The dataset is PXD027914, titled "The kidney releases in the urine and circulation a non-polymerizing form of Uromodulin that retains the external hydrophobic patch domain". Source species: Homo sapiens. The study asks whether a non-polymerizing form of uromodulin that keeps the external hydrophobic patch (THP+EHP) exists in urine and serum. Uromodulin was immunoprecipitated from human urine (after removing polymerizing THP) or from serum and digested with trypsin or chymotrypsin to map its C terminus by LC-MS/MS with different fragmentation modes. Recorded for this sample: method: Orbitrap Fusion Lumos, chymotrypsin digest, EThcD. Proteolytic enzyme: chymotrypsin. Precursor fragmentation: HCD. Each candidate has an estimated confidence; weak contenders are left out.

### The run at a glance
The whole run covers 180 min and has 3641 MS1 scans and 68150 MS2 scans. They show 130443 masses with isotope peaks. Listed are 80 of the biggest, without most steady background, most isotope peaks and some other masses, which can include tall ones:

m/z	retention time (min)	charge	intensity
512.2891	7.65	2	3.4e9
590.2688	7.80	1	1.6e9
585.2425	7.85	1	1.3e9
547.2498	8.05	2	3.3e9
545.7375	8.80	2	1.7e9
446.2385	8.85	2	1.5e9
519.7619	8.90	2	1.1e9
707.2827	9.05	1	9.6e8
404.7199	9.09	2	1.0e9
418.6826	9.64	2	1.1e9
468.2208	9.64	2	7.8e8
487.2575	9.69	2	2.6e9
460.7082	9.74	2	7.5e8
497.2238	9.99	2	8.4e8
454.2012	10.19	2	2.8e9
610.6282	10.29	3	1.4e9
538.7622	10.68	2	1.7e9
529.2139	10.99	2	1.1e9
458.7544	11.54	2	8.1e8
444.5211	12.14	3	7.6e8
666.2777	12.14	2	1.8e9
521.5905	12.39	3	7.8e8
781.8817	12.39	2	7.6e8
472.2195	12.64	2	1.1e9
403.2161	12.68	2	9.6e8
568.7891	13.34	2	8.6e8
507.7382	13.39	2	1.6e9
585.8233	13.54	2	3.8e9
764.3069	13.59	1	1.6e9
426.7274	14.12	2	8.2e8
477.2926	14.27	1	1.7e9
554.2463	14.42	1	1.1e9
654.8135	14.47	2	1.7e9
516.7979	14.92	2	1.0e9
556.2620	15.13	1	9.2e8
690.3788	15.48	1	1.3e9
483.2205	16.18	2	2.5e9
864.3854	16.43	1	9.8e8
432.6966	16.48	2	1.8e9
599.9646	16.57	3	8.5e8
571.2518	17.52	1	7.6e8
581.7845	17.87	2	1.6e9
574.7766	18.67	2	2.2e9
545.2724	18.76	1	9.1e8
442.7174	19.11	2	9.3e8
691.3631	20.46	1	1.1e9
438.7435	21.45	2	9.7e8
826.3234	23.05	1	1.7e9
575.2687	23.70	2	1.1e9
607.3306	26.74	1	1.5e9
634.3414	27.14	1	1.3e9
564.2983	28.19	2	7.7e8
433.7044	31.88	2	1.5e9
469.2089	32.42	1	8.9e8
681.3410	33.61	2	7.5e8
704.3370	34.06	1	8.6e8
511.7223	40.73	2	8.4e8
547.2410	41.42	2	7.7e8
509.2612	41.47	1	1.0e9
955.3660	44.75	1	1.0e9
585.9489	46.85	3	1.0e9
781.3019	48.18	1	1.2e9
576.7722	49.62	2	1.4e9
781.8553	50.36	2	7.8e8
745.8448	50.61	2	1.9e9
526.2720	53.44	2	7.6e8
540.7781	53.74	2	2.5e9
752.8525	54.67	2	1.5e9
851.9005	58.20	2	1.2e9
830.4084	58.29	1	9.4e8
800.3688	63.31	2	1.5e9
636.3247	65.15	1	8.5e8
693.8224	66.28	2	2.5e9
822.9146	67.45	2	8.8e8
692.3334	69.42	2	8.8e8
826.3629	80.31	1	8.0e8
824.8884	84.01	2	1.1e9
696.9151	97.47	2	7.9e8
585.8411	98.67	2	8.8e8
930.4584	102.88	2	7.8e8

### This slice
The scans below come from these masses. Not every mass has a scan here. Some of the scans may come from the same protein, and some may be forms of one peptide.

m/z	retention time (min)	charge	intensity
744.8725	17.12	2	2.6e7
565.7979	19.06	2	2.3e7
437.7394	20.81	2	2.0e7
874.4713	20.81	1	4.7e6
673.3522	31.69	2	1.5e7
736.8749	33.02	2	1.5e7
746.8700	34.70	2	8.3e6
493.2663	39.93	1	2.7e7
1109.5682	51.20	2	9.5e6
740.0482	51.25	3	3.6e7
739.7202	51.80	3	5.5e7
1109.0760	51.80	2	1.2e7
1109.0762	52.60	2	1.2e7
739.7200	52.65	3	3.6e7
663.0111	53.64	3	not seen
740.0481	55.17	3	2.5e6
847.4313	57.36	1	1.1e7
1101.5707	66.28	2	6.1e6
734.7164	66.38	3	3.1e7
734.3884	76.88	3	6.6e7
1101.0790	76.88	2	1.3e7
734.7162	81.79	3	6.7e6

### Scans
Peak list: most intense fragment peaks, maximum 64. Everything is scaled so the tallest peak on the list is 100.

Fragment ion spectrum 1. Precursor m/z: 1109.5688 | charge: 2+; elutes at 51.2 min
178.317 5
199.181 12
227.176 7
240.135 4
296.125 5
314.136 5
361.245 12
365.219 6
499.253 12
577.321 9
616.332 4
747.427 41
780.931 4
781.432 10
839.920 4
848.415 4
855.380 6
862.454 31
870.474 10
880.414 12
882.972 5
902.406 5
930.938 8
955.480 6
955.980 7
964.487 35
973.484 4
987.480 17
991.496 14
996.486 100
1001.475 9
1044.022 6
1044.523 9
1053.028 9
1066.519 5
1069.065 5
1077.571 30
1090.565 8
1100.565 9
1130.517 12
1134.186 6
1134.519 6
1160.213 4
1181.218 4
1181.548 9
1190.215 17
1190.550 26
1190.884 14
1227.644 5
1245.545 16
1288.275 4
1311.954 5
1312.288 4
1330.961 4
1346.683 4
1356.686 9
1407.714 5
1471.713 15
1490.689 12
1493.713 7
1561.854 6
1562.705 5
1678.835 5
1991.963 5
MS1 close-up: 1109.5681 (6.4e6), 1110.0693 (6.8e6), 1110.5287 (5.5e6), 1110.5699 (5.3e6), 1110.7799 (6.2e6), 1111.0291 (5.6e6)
Peak labels:
361.245,y3+
577.321,y5+
747.427,y7+
862.454,y8+
991.496,y9+
1090.565,y10+
1346.683,y12+
1493.713,y13+
1678.835,y15+
839.920,y15++
1991.963,y18+
996.486,y18++
1053.028,y19++
227.176,b2+
1227.644,b11+
1356.686,b12+
1471.713,b13+
1044.022,b19++
973.484,y9-H2O+
964.487,y18-CH4SO++
987.480,y18-H2O++
1044.523,y19-NH3++
1407.714,b13-CH4SO+
199.181,a2+
1077.571,prec-CH4SO++
1100.565,prec-H2O++
296.125,int PSE-H2O
314.136,int PSE
499.253,int PSEGK
First choice: ILPSEGKM[Oxidation]QQVEN[Deamidated]GLSEKTL (very high)
Protein: Plasma serine protease inhibitor (SERPINA5, P05154)

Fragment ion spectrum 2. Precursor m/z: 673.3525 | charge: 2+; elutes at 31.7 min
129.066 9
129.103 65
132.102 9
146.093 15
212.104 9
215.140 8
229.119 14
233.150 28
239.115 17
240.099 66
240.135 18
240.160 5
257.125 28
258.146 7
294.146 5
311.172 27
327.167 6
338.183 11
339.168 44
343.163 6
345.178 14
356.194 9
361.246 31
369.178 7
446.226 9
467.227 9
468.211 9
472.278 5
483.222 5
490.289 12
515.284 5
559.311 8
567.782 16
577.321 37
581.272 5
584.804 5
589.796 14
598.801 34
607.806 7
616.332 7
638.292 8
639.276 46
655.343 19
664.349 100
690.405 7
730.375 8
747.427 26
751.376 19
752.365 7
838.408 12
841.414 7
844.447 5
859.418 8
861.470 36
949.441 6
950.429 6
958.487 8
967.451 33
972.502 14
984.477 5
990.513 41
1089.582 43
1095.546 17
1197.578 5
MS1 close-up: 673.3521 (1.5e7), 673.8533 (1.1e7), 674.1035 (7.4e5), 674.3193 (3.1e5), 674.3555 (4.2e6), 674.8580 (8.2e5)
Relative to scan 1, the neutral mass is about 872.43 Da lighter. Recurring here: that scan's y3+, y5+ and y7+. Moved by the same mass, divided by the ion's charge: that scan's b19++ to 607.806 (b11++ here).
Peak labels:
132.102,y1+
233.150,y2+
361.246,y3+
490.289,y4+
577.321,y5+
690.405,y6+
747.427,y7+
861.470,y8+
990.513,y9+
1089.582,y10+
257.125,b2+
356.194,b3+
607.806,b11++
215.140,y2-H2O+
472.278,y4-H2O+
559.311,y5-H2O+
844.447,y8-NH3+
972.502,y9-H2O+
239.115,b2-H2O+
240.099,b2-NH3+
338.183,b3-H2O+
339.168,b3-NH3+
467.227,b4-H2O+
468.211,b4-NH3+
581.272,b5-H2O+
638.292,b6-H2O+
639.276,b6-NH3+
751.376,b7-H2O+
752.365,b7-NH3+
838.408,b8-H2O+
967.451,b9-H2O+
1095.546,b10-H2O+
1197.578,b11-NH3+
598.801,b11-H2O++
664.349,prec-H2O++
229.119,int VE
240.135,int EK-H2O
258.146,int EK
327.167,int SEK-H2O
343.163,int VEN
345.178,int SEK
446.226,int SEKT
First choice: QQVENGLSEKTL (very high)
Protein: Plasma serine protease inhibitor (SERPINA5, P05154)

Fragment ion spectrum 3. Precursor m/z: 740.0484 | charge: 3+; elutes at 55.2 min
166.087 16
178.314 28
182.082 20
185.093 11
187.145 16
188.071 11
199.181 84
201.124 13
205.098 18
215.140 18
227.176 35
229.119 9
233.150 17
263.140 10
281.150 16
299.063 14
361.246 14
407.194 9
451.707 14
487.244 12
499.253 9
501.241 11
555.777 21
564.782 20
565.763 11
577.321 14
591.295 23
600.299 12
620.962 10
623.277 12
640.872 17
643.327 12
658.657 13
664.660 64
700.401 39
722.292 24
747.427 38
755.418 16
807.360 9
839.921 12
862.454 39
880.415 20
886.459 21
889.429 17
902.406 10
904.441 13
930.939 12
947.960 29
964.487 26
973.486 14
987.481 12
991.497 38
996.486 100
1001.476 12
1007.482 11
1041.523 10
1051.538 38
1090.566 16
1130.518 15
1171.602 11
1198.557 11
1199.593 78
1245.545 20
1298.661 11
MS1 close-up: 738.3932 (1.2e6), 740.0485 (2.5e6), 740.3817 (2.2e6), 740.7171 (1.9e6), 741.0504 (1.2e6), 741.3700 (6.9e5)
The same neutral mass as scan 1, at another charge, but 4 min later. Shared peaks include scan 1's y3+, y5+, y7+, y8+, y9+, y10+, y15++ and y18++.
Peak labels:
233.150,y2+
361.246,y3+
577.321,y5+
747.427,y7+
862.454,y8+
991.497,y9+
1090.566,y10+
839.921,y15++
904.441,y16++
947.960,y17++
996.486,y18++
664.660,y18+++
227.176,b2+
215.140,y2-H2O+
973.486,y9-H2O+
487.244,y9-H2O++
964.487,y18-CH4SO++
987.481,y18-H2O++
199.181,a2+
185.093,int PS
201.124,int LS
229.119,int VE
499.253,int PSEGK
First choice: ILPSEGKM[Oxidation]QQVEN[Deamidated]GLSEKTL (very high)
Protein: Plasma serine protease inhibitor (SERPINA5, P05154)

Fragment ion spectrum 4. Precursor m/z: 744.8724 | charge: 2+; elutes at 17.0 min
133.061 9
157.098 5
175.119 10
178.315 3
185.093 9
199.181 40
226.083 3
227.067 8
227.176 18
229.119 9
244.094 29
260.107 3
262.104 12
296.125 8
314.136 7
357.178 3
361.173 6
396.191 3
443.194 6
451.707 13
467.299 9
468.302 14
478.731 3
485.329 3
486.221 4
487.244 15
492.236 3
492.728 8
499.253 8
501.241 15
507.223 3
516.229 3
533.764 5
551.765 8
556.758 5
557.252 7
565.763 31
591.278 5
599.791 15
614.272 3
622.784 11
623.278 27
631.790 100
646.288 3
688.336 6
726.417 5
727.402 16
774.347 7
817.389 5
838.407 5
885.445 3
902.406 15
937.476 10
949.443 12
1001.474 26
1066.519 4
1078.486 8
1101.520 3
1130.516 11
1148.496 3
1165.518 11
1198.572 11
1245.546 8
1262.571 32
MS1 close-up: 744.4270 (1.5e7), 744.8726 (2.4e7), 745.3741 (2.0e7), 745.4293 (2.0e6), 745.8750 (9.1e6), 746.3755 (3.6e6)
Compared with scan 1, this peptide measures about 729.39 Da lighter. Shared peaks include scan 1's b2+. Shifted by that mass: scan 1's y8+ to 133.061 (y1+ here), y9+ to 262.104 (y2+ here), y10+ to 361.173 (y3+ here), y15+ to 949.443 (y8+ here), y18+ to 1262.571 (y11+ here).
Peak labels:
133.061,y1+
262.104,y2+
361.173,y3+
949.443,y8+
1078.486,y9+
1165.518,y10+
1262.571,y11+
631.790,y11++
688.336,y12++
227.176,b2+
244.094,y2-H2O+
885.445,y8-CH4SO+
1101.520,y10-CH4SO+
1148.496,y10-NH3+
1198.572,y11-CH4SO+
1245.546,y11-NH3+
599.791,y11-CH4SO++
622.784,y11-H2O++
623.278,y11-NH3++
199.181,a2+
157.098,int PS-CO
185.093,int PS
229.119,int VE
296.125,int PSE-H2O
314.136,int PSE
357.178,int QVE
499.253,int PSEGK
646.288,int PSEGKM[Oxidation]
First choice: ILPSEGKM[Oxidation]QQVEN (very high)
Protein: Plasma serine protease inhibitor (SERPINA5, P05154)

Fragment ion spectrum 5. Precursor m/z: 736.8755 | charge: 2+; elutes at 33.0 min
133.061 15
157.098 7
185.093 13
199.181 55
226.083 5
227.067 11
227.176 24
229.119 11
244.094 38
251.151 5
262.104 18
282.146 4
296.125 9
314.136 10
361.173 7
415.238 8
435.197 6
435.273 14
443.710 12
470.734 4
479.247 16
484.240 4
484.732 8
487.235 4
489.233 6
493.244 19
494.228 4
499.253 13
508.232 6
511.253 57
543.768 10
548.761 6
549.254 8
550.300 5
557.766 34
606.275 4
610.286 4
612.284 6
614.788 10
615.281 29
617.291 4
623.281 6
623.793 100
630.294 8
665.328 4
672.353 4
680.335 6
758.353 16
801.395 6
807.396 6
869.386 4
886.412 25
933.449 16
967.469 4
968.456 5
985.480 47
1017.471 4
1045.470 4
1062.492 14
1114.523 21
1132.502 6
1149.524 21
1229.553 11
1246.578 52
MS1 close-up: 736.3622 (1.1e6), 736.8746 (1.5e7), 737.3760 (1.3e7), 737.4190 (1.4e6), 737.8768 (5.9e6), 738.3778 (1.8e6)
Relative to scan 4, this peptide measures about 15.99 Da lighter. The peaks in common include that scan's b2+, y1+, y2+ and y3+. Shifted by that mass, divided by the ion's charge: that scan's y8+ to 933.449, y9+ to 1062.492, y10+ to 1149.524, y11+ to 1246.578, y11++ to 623.793.
Peak labels:
133.061,y1+
262.104,y2+
361.173,y3+
489.233,y4+
617.291,y5+
933.449,y8+
1062.492,y9+
1149.524,y10+
1246.578,y11+
623.793,y11++
680.335,y12++
227.176,b2+
244.094,y2-H2O+
1045.470,y9-NH3+
1132.502,y10-NH3+
1229.553,y11-NH3+
614.788,y11-H2O++
615.281,y11-NH3++
199.181,a2+
157.098,int PS-CO
185.093,int PS
229.119,int VE
296.125,int PSE-H2O
314.136,int PSE
487.235,int MQQV
499.253,int PSEGK
630.294,int PSEGKM
First choice: ILPSEGKMQQVEN (very high)
Protein: Plasma serine protease inhibitor (SERPINA5, P05154)

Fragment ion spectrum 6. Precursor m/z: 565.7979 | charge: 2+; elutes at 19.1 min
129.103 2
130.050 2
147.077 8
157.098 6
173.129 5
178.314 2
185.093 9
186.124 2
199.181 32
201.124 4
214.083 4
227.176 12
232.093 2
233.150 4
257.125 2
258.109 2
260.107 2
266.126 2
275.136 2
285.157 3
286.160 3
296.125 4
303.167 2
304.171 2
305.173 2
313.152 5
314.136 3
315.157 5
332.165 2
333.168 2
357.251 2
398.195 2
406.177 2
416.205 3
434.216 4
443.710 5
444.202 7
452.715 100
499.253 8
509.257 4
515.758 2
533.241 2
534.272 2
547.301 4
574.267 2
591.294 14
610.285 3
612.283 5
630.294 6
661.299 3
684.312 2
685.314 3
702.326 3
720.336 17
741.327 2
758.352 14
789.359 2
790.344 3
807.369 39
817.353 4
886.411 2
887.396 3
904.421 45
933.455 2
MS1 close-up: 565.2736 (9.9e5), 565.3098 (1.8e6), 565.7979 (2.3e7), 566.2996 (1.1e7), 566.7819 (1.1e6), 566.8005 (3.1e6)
Relative to scan 5, the neutral mass is about 342.16 Da lighter. The peaks in common include that scan's b2+. Shifted by that mass: scan 5's y4+ to 147.077 (y1+ here), y5+ to 275.136 (y2+ here), y8+ to 591.294 (y5+ here), y9+ to 720.336 (y6+ here), y10+ to 807.369 (y7+ here).
Peak labels:
147.077,y1+
275.136,y2+
406.177,y3+
534.272,y4+
591.294,y5+
720.336,y6+
807.369,y7+
904.421,y8+
452.715,y8++
509.257,y9++
227.176,b2+
130.050,y1-NH3+
257.125,y2-H2O+
258.109,y2-NH3+
574.267,y5-NH3+
702.326,y6-H2O+
789.359,y7-H2O+
790.344,y7-NH3+
886.411,y8-H2O+
887.396,y8-NH3+
443.710,y8-H2O++
444.202,y8-NH3++
199.181,a2+
157.098,int PS-CO
185.093,int PS
186.124,int GK
260.107,int MQ
296.125,int PSE-H2O
314.136,int PSE
499.253,int PSEGK
630.294,int PSEGKM
First choice: ILPSEGKMQQ (very high)
Protein: Plasma serine protease inhibitor (SERPINA5, P05154)

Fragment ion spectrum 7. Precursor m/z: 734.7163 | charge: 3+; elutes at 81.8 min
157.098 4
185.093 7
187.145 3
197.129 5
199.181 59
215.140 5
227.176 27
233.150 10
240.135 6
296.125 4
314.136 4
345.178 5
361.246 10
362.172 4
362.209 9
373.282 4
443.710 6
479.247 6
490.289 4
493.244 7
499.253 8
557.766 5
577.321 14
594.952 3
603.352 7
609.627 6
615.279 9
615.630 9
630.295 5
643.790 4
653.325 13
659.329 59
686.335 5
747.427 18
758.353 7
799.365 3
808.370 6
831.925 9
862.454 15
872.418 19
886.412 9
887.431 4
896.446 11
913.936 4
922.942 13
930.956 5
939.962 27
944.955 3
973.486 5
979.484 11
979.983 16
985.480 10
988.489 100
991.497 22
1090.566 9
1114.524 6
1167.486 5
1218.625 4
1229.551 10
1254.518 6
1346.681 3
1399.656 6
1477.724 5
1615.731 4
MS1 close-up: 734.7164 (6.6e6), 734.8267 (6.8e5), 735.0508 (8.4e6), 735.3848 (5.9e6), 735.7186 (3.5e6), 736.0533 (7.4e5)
Against scan 1, the neutral mass is about 16.00 Da lighter. Shared peaks include that scan's b2+, y3+, y5+, y7+, y8+, y9+, y10+ and y12+. Moved by the same mass, divided by the ion's charge: scan 1's y13+ to 1477.724, y15++ to 831.925, y18++ to 988.489.
Peak labels:
233.150,y2+
361.246,y3+
490.289,y4+
577.321,y5+
747.427,y7+
862.454,y8+
991.497,y9+
1090.566,y10+
1218.625,y11+
1346.681,y12+
1477.724,y13+
831.925,y15++
896.446,y16++
939.962,y17++
988.489,y18++
659.329,y18+++
227.176,b2+
215.140,y2-H2O+
973.486,y9-H2O+
930.956,y17-H2O++
979.484,y18-H2O++
979.983,y18-NH3++
199.181,a2+
157.098,int PS-CO
185.093,int PS
296.125,int PSE-H2O
314.136,int PSE
345.178,int SEK
499.253,int PSEGK
630.295,int PSEGKM
First choice: ILPSEGKMQQVEN[Deamidated]GLSEKTL (very high)
Protein: Plasma serine protease inhibitor (SERPINA5, P05154)

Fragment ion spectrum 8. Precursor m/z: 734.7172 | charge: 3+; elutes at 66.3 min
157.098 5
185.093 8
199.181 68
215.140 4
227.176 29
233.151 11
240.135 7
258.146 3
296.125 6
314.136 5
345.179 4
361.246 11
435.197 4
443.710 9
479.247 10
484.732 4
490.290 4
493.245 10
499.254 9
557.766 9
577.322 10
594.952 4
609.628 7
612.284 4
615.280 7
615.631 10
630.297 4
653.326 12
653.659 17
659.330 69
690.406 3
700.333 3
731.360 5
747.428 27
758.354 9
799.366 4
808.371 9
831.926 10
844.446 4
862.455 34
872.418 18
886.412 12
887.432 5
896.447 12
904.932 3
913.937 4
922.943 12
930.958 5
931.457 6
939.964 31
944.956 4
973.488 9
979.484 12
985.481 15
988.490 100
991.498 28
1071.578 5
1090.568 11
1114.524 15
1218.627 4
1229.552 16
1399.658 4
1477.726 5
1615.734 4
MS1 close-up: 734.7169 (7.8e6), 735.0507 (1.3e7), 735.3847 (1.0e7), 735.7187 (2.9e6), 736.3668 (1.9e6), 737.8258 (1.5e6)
The same precursor as scan 7, but 15 min earlier. Shared peaks include that scan's y10+, y11+, y13+, y15++, y16++, y17++, y18++ and y18+++.
Peak labels:
233.151,y2+
361.246,y3+
490.290,y4+
577.322,y5+
690.406,y6+
747.428,y7+
862.455,y8+
991.498,y9+
1090.568,y10+
1218.627,y11+
1477.726,y13+
831.926,y15++
896.447,y16++
939.964,y17++
988.490,y18++
659.330,y18+++
227.176,b2+
215.140,y2-H2O+
844.446,y8-H2O+
973.488,y9-H2O+
930.958,y17-H2O++
931.457,y17-NH3++
979.484,y18-H2O++
199.181,a2+
157.098,int PS-CO
185.093,int PS
240.135,int EK-H2O
258.146,int EK
296.125,int PSE-H2O
314.136,int PSE
345.179,int SEK
499.254,int PSEGK
630.297,int PSEGKM
First choice: ILPSEGKMQQVEN[Deamidated]GLSEKTL (very high)
Protein: Plasma serine protease inhibitor (SERPINA5, P05154)

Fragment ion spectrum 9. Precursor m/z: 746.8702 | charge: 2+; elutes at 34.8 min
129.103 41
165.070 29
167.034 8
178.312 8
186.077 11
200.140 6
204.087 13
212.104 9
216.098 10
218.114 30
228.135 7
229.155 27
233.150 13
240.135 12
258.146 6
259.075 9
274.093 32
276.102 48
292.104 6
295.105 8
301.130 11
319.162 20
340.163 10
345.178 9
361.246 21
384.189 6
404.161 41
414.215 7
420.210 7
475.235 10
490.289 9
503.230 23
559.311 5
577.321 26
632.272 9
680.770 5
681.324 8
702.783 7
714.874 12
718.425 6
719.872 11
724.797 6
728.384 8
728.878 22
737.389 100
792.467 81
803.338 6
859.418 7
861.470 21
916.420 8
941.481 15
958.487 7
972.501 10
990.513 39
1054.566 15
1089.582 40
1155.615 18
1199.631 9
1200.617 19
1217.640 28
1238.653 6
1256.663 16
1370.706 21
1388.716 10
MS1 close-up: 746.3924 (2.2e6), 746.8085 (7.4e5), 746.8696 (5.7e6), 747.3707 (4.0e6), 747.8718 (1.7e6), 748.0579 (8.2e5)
Against scan 2, the neutral mass is about 147.04 Da heavier. The peaks in common include that scan's y2+, y3+, y4+, y5+, y8+, y9+ and y10+. Moved by the same mass, divided by the ion's charge: that scan's b2+ to 404.161 (b3+ here), b3+ to 503.230 (b4+ here), b11++ to 681.324 (b12++ here).
Peak labels:
233.150,y2+
361.246,y3+
490.289,y4+
577.321,y5+
861.470,y8+
990.513,y9+
1089.582,y10+
1217.640,y11+
276.102,b2+
404.161,b3+
503.230,b4+
632.272,b5+
803.338,b7+
916.420,b8+
681.324,b12++
559.311,y5-H2O+
972.501,y9-H2O+
1199.631,y11-H2O+
1200.617,y11-NH3+
212.104,b2-CH4SO+
259.075,b2-NH3+
340.163,b3-CH4SO+
475.235,a4+
714.874,prec-CH4SO++
240.135,int GLS-H2O
258.146,int GLS
345.178,int SEK
First choice: M[Oxidation]QQVENGLSEKTL (very high)
Protein: Plasma serine protease inhibitor (SERPINA5, P05154)

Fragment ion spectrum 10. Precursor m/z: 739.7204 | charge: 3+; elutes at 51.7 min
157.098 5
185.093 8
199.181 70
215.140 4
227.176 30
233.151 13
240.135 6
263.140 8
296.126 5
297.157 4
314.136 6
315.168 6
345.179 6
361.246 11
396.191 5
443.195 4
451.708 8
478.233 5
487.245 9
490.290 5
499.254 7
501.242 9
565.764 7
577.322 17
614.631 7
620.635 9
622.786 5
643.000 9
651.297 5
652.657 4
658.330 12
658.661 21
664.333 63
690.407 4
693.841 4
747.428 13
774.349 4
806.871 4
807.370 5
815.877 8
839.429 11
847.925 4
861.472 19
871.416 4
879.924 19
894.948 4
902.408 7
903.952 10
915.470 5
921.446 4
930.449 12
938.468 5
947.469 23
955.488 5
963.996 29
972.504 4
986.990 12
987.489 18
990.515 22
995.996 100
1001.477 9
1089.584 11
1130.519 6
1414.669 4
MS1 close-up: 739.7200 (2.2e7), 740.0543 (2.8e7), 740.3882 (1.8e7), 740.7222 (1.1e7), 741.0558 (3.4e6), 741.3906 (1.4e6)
Against scan 1, this peptide measures about 0.98 Da lighter. Recurring here: that scan's b2+, y3+, y5+ and y7+. Moved by the same mass, divided by the ion's charge: scan 1's y8+ to 861.472, y9+ to 990.515, y10+ to 1089.584, y15++ to 839.429, y18++ to 995.996.
Peak labels:
233.151,y2+
361.246,y3+
490.290,y4+
577.322,y5+
690.407,y6+
747.428,y7+
861.472,y8+
990.515,y9+
1089.584,y10+
839.429,y15++
903.952,y16++
947.469,y17++
995.996,y18++
664.333,y18+++
227.176,b2+
215.140,y2-H2O+
972.504,y9-H2O+
487.245,y9-NH3++
894.948,y16-H2O++
915.470,y17-CH4SO++
938.468,y17-H2O++
963.996,y18-CH4SO++
986.990,y18-H2O++
987.489,y18-NH3++
199.181,a2+
157.098,int PS-CO
185.093,int PS
296.126,int PSE-H2O
297.157,int EGK-H2O
314.136,int PSE
315.168,int EGK
345.179,int SEK
499.254,int PSEGK
First choice: ILPSEGKM[Oxidation]QQVENGLSEKTL (very high)
Protein: Plasma serine protease inhibitor (SERPINA5, P05154)

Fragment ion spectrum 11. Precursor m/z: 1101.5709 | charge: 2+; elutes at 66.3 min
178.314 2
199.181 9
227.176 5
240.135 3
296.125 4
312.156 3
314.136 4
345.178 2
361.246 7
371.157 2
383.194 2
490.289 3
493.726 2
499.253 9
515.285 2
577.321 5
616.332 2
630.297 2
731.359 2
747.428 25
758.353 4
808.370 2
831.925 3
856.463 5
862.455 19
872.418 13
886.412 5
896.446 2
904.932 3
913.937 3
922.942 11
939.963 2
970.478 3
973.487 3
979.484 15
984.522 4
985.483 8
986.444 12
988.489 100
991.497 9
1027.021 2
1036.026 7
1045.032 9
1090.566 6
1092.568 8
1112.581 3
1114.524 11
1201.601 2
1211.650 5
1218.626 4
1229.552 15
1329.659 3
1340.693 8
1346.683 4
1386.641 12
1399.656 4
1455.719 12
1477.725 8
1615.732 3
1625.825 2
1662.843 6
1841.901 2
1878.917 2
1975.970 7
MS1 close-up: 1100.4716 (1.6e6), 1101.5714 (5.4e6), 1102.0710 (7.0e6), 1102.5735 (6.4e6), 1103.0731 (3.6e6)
The same neutral mass as scan 7, in a different charge state, but 15 min earlier. The peaks in common include that scan's y10+, y11+, y12+, y13+, y15++, y16++, y17++ and y18++.
Peak labels:
361.246,y3+
490.289,y4+
577.321,y5+
747.428,y7+
862.455,y8+
991.497,y9+
1090.566,y10+
1218.626,y11+
1346.683,y12+
1477.725,y13+
1662.843,y15+
831.925,y15++
896.446,y16++
1878.917,y17+
939.963,y17++
1975.970,y18+
988.489,y18++
1045.032,y19++
227.176,b2+
856.463,b8+
984.522,b9+
1112.581,b10+
1211.650,b11+
1340.693,b12+
1455.719,b13+
1625.825,b15+
1841.901,b17+
1036.026,b19++
973.487,y9-H2O+
1201.601,y11-NH3+
1329.659,y12-NH3+
979.484,y18-H2O++
1027.021,b19-H2O++
199.181,a2+
1092.568,prec-H2O++
296.125,int PSE-H2O
314.136,int PSE
345.178,int SEK
371.157,int PSEG
499.253,int PSEGK
630.297,int PSEGKM
First choice: ILPSEGKMQQVEN[Deamidated]GLSEKTL (very high)
Protein: Plasma serine protease inhibitor (SERPINA5, P05154)

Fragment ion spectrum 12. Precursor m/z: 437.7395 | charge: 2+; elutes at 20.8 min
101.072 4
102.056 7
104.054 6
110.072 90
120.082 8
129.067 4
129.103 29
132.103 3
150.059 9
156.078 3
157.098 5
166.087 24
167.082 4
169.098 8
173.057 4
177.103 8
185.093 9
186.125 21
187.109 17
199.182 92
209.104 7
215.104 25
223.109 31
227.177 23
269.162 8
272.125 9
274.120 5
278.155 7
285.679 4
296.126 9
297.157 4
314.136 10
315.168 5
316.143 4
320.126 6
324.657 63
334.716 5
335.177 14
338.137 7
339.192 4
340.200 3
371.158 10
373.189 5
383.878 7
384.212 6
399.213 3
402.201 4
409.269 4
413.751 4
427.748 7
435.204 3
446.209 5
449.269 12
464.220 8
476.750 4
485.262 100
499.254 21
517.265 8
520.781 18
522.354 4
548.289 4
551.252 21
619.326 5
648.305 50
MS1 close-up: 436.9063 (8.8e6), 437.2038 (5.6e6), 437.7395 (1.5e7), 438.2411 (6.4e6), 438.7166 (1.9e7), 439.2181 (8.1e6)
Relative to scan 6, this peptide measures about 256.12 Da lighter. The peaks in common include scan 6's b2+. Moved by the same mass: that scan's y3+ to 150.059 (y1+ here), y4+ to 278.155 (y2+ here), y5+ to 335.177 (y3+ here), y6+ to 464.220 (y4+ here), y7+ to 551.252 (y5+ here).
Peak labels:
150.059,y1+
278.155,y2+
335.177,y3+
464.220,y4+
551.252,y5+
648.305,y6+
324.657,y6++
227.177,b2+
446.209,y4-H2O+
316.143,y6-NH3++
199.182,a2+
296.126,int PSE-H2O
297.157,int EGK-H2O
314.136,int PSE
315.168,int EGK
371.158,int PSEG
402.201,int SEGK
499.254,int PSEGK
102.056,Imm-E
104.054,Imm-M
First choice: ILPSEGKM (very high)
Protein: Plasma serine protease inhibitor (SERPINA5, P05154)

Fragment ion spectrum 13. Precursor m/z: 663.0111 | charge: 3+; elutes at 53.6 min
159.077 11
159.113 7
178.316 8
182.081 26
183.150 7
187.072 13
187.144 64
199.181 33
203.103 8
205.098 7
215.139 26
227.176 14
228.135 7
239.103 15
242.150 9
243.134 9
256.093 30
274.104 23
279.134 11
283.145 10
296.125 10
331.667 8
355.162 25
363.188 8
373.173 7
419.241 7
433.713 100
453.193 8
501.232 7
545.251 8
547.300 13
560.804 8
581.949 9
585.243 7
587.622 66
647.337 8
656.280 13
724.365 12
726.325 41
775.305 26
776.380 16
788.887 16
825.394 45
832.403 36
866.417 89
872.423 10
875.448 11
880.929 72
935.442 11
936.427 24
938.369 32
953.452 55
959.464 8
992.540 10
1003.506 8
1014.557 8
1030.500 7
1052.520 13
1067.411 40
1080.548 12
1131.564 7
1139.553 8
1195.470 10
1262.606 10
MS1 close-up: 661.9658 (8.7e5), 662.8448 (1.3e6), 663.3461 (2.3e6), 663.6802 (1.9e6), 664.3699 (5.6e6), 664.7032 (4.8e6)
Against scan 5, the neutral mass is about 514.28 Da heavier. The peaks in common include that scan's b2+. Shifted by that mass: scan 5's y1+ to 647.337 (y6+ here), y2+ to 776.380 (y7+ here), y3+ to 875.448 (y8+ here), y4+ to 1003.506 (y9+ here), y5+ to 1131.564 (y10+ here).
Peak labels:
363.188,y3+
647.337,y6+
776.380,y7+
875.448,y8+
1003.506,y9+
1131.564,y10+
1262.606,y11+
724.365,y13++
788.887,y14++
832.403,y15++
880.929,y16++
587.622,y16+++
227.176,b2+
872.423,y16-NH3++
199.181,a2+
256.093,int SEG-H2O
274.104,int SEG
First choice: ILPSEGKMQQVENGLSEK (very high)
Protein: Plasma serine protease inhibitor (SERPINA5, P05154)

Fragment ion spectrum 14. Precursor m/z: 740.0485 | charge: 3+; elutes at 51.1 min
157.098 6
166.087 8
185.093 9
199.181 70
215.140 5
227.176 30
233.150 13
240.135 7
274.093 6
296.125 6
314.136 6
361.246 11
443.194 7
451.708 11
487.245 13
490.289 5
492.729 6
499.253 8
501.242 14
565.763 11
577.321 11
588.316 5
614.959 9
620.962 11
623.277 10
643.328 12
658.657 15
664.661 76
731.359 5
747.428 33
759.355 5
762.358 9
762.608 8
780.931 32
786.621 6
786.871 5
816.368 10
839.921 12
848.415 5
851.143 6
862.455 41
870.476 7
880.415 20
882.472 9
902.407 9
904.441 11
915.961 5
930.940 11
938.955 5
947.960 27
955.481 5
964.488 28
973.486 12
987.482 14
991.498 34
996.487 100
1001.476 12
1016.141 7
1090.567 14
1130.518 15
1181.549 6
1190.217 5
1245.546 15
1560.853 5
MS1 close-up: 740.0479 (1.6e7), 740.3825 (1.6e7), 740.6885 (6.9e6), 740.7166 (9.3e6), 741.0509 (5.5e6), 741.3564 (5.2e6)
Same precursor as scan 3, but 4 min earlier. The peaks in common include that scan's y8+, y9+, y10+, y15++, y16++, y17++, y18++ and y18+++.
Peak labels:
233.150,y2+
361.246,y3+
490.289,y4+
577.321,y5+
747.428,y7+
862.455,y8+
991.498,y9+
1090.567,y10+
839.921,y15++
904.441,y16++
947.960,y17++
996.487,y18++
664.661,y18+++
227.176,b2+
215.140,y2-H2O+
973.486,y9-H2O+
487.245,y9-H2O++
915.961,y17-CH4SO++
938.955,y17-H2O++
964.488,y18-CH4SO++
987.482,y18-H2O++
199.181,a2+
157.098,int PS-CO
185.093,int PS
296.125,int PSE-H2O
314.136,int PSE
499.253,int PSEGK
First choice: ILPSEGKM[Oxidation]QQVEN[Deamidated]GLSEKTL (very high)
Protein: Plasma serine protease inhibitor (SERPINA5, P05154)

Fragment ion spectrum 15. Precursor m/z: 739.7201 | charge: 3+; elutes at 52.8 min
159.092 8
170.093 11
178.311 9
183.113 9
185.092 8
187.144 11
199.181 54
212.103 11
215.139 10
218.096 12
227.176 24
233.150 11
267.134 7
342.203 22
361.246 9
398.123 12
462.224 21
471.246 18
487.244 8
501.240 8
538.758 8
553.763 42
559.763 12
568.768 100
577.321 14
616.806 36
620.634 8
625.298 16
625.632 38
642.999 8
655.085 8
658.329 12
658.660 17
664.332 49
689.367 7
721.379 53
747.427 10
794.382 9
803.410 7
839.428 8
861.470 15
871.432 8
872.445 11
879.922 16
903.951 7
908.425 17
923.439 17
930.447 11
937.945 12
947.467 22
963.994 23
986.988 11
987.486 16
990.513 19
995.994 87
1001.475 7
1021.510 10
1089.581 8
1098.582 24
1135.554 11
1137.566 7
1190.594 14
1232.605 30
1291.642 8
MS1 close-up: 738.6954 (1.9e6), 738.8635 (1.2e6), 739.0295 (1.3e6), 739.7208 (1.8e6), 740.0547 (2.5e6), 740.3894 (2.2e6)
Same precursor as scan 10. Recurring here: that scan's y8+, y9+, y10+, y15++, y16++, y17++, y18++ and y18+++.
Peak labels:
233.150,y2+
361.246,y3+
577.321,y5+
747.427,y7+
861.470,y8+
990.513,y9+
1089.581,y10+
839.428,y15++
903.951,y16++
947.467,y17++
995.994,y18++
664.332,y18+++
227.176,b2+
215.139,y2-H2O+
487.244,y9-NH3++
963.994,y18-CH4SO++
986.988,y18-H2O++
987.486,y18-NH3++
199.181,a2+
First choice: ILPSEGKM[Oxidation]QQVENGLSEKTL (very high)
Protein: Plasma serine protease inhibitor (SERPINA5, P05154)

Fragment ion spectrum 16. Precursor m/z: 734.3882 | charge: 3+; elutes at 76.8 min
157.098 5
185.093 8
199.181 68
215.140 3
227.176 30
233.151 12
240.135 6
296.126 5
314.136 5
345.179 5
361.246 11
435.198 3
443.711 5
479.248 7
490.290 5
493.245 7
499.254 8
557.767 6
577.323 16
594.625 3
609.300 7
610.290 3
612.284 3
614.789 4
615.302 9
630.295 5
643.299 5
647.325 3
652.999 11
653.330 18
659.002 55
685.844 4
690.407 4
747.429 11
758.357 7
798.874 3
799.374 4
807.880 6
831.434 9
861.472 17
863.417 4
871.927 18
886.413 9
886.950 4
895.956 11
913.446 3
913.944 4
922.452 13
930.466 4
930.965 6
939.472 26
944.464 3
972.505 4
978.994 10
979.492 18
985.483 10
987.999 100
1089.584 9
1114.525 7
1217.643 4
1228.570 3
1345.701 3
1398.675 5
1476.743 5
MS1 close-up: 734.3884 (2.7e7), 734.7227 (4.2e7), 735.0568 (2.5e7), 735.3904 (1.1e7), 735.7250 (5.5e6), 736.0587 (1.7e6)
Relative to scan 7, the neutral mass is about 0.98 Da lighter. Recurring here: scan 7's b2+, y2+, y3+, y4+, y5+ and y7+. Shifted by that mass: that scan's y8+ to 861.472, y10+ to 1089.584, y11+ to 1217.643, y12+ to 1345.701, y13+ to 1476.743.
Peak labels:
233.151,y2+
361.246,y3+
490.290,y4+
577.323,y5+
690.407,y6+
747.429,y7+
861.472,y8+
1089.584,y10+
1217.643,y11+
1345.701,y12+
1476.743,y13+
831.434,y15++
895.956,y16++
939.472,y17++
987.999,y18++
659.002,y18+++
227.176,b2+
215.140,y2-H2O+
972.505,y9-H2O+
886.950,y16-H2O++
930.466,y17-H2O++
930.965,y17-NH3++
978.994,y18-H2O++
979.492,y18-NH3++
199.181,a2+
157.098,int PS-CO
185.093,int PS
296.126,int PSE-H2O
314.136,int PSE
345.179,int SEK
499.254,int PSEGK
630.295,int PSEGKM
First choice: ILPSEGKMQQVENGLSEKTL (very high)
Protein: Plasma serine protease inhibitor (SERPINA5, P05154)

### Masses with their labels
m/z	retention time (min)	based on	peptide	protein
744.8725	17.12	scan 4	ILPSEGKM[Oxidation]QQVEN	SERPINA5
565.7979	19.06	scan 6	ILPSEGKMQQ	SERPINA5
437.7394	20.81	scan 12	ILPSEGKM	SERPINA5
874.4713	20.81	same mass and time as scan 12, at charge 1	ILPSEGKM	SERPINA5
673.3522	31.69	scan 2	QQVENGLSEKTL	SERPINA5
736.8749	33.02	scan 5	ILPSEGKMQQVEN	SERPINA5
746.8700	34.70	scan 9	M[Oxidation]QQVENGLSEKTL	SERPINA5
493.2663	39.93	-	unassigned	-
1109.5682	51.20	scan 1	ILPSEGKM[Oxidation]QQVEN[Deamidated]GLSEKTL	SERPINA5
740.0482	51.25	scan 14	ILPSEGKM[Oxidation]QQVEN[Deamidated]GLSEKTL	SERPINA5
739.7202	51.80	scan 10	ILPSEGKM[Oxidation]QQVENGLSEKTL	SERPINA5
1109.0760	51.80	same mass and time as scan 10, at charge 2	ILPSEGKM[Oxidation]QQVENGLSEKTL	SERPINA5
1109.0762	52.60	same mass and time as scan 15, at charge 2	ILPSEGKM[Oxidation]QQVENGLSEKTL	SERPINA5
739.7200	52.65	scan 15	ILPSEGKM[Oxidation]QQVENGLSEKTL	SERPINA5
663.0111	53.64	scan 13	ILPSEGKMQQVENGLSEK	SERPINA5
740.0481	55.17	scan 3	ILPSEGKM[Oxidation]QQVEN[Deamidated]GLSEKTL	SERPINA5
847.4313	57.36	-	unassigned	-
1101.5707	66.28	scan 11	ILPSEGKMQQVEN[Deamidated]GLSEKTL	SERPINA5
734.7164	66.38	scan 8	ILPSEGKMQQVEN[Deamidated]GLSEKTL	SERPINA5
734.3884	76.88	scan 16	ILPSEGKMQQVENGLSEKTL	SERPINA5
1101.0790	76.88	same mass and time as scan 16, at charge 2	ILPSEGKMQQVENGLSEKTL	SERPINA5
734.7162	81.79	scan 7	ILPSEGKMQQVEN[Deamidated]GLSEKTL	SERPINA5

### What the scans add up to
- Scans 1, 2, 3, 4, 5, 6, 7, 8, 9, 10, 11, 12, 13, 14, 15 and 16: 7 peptides of Plasma serine protease inhibitor (SERPINA5, P05154). These scans cover residues 268-287 of its 406 residues.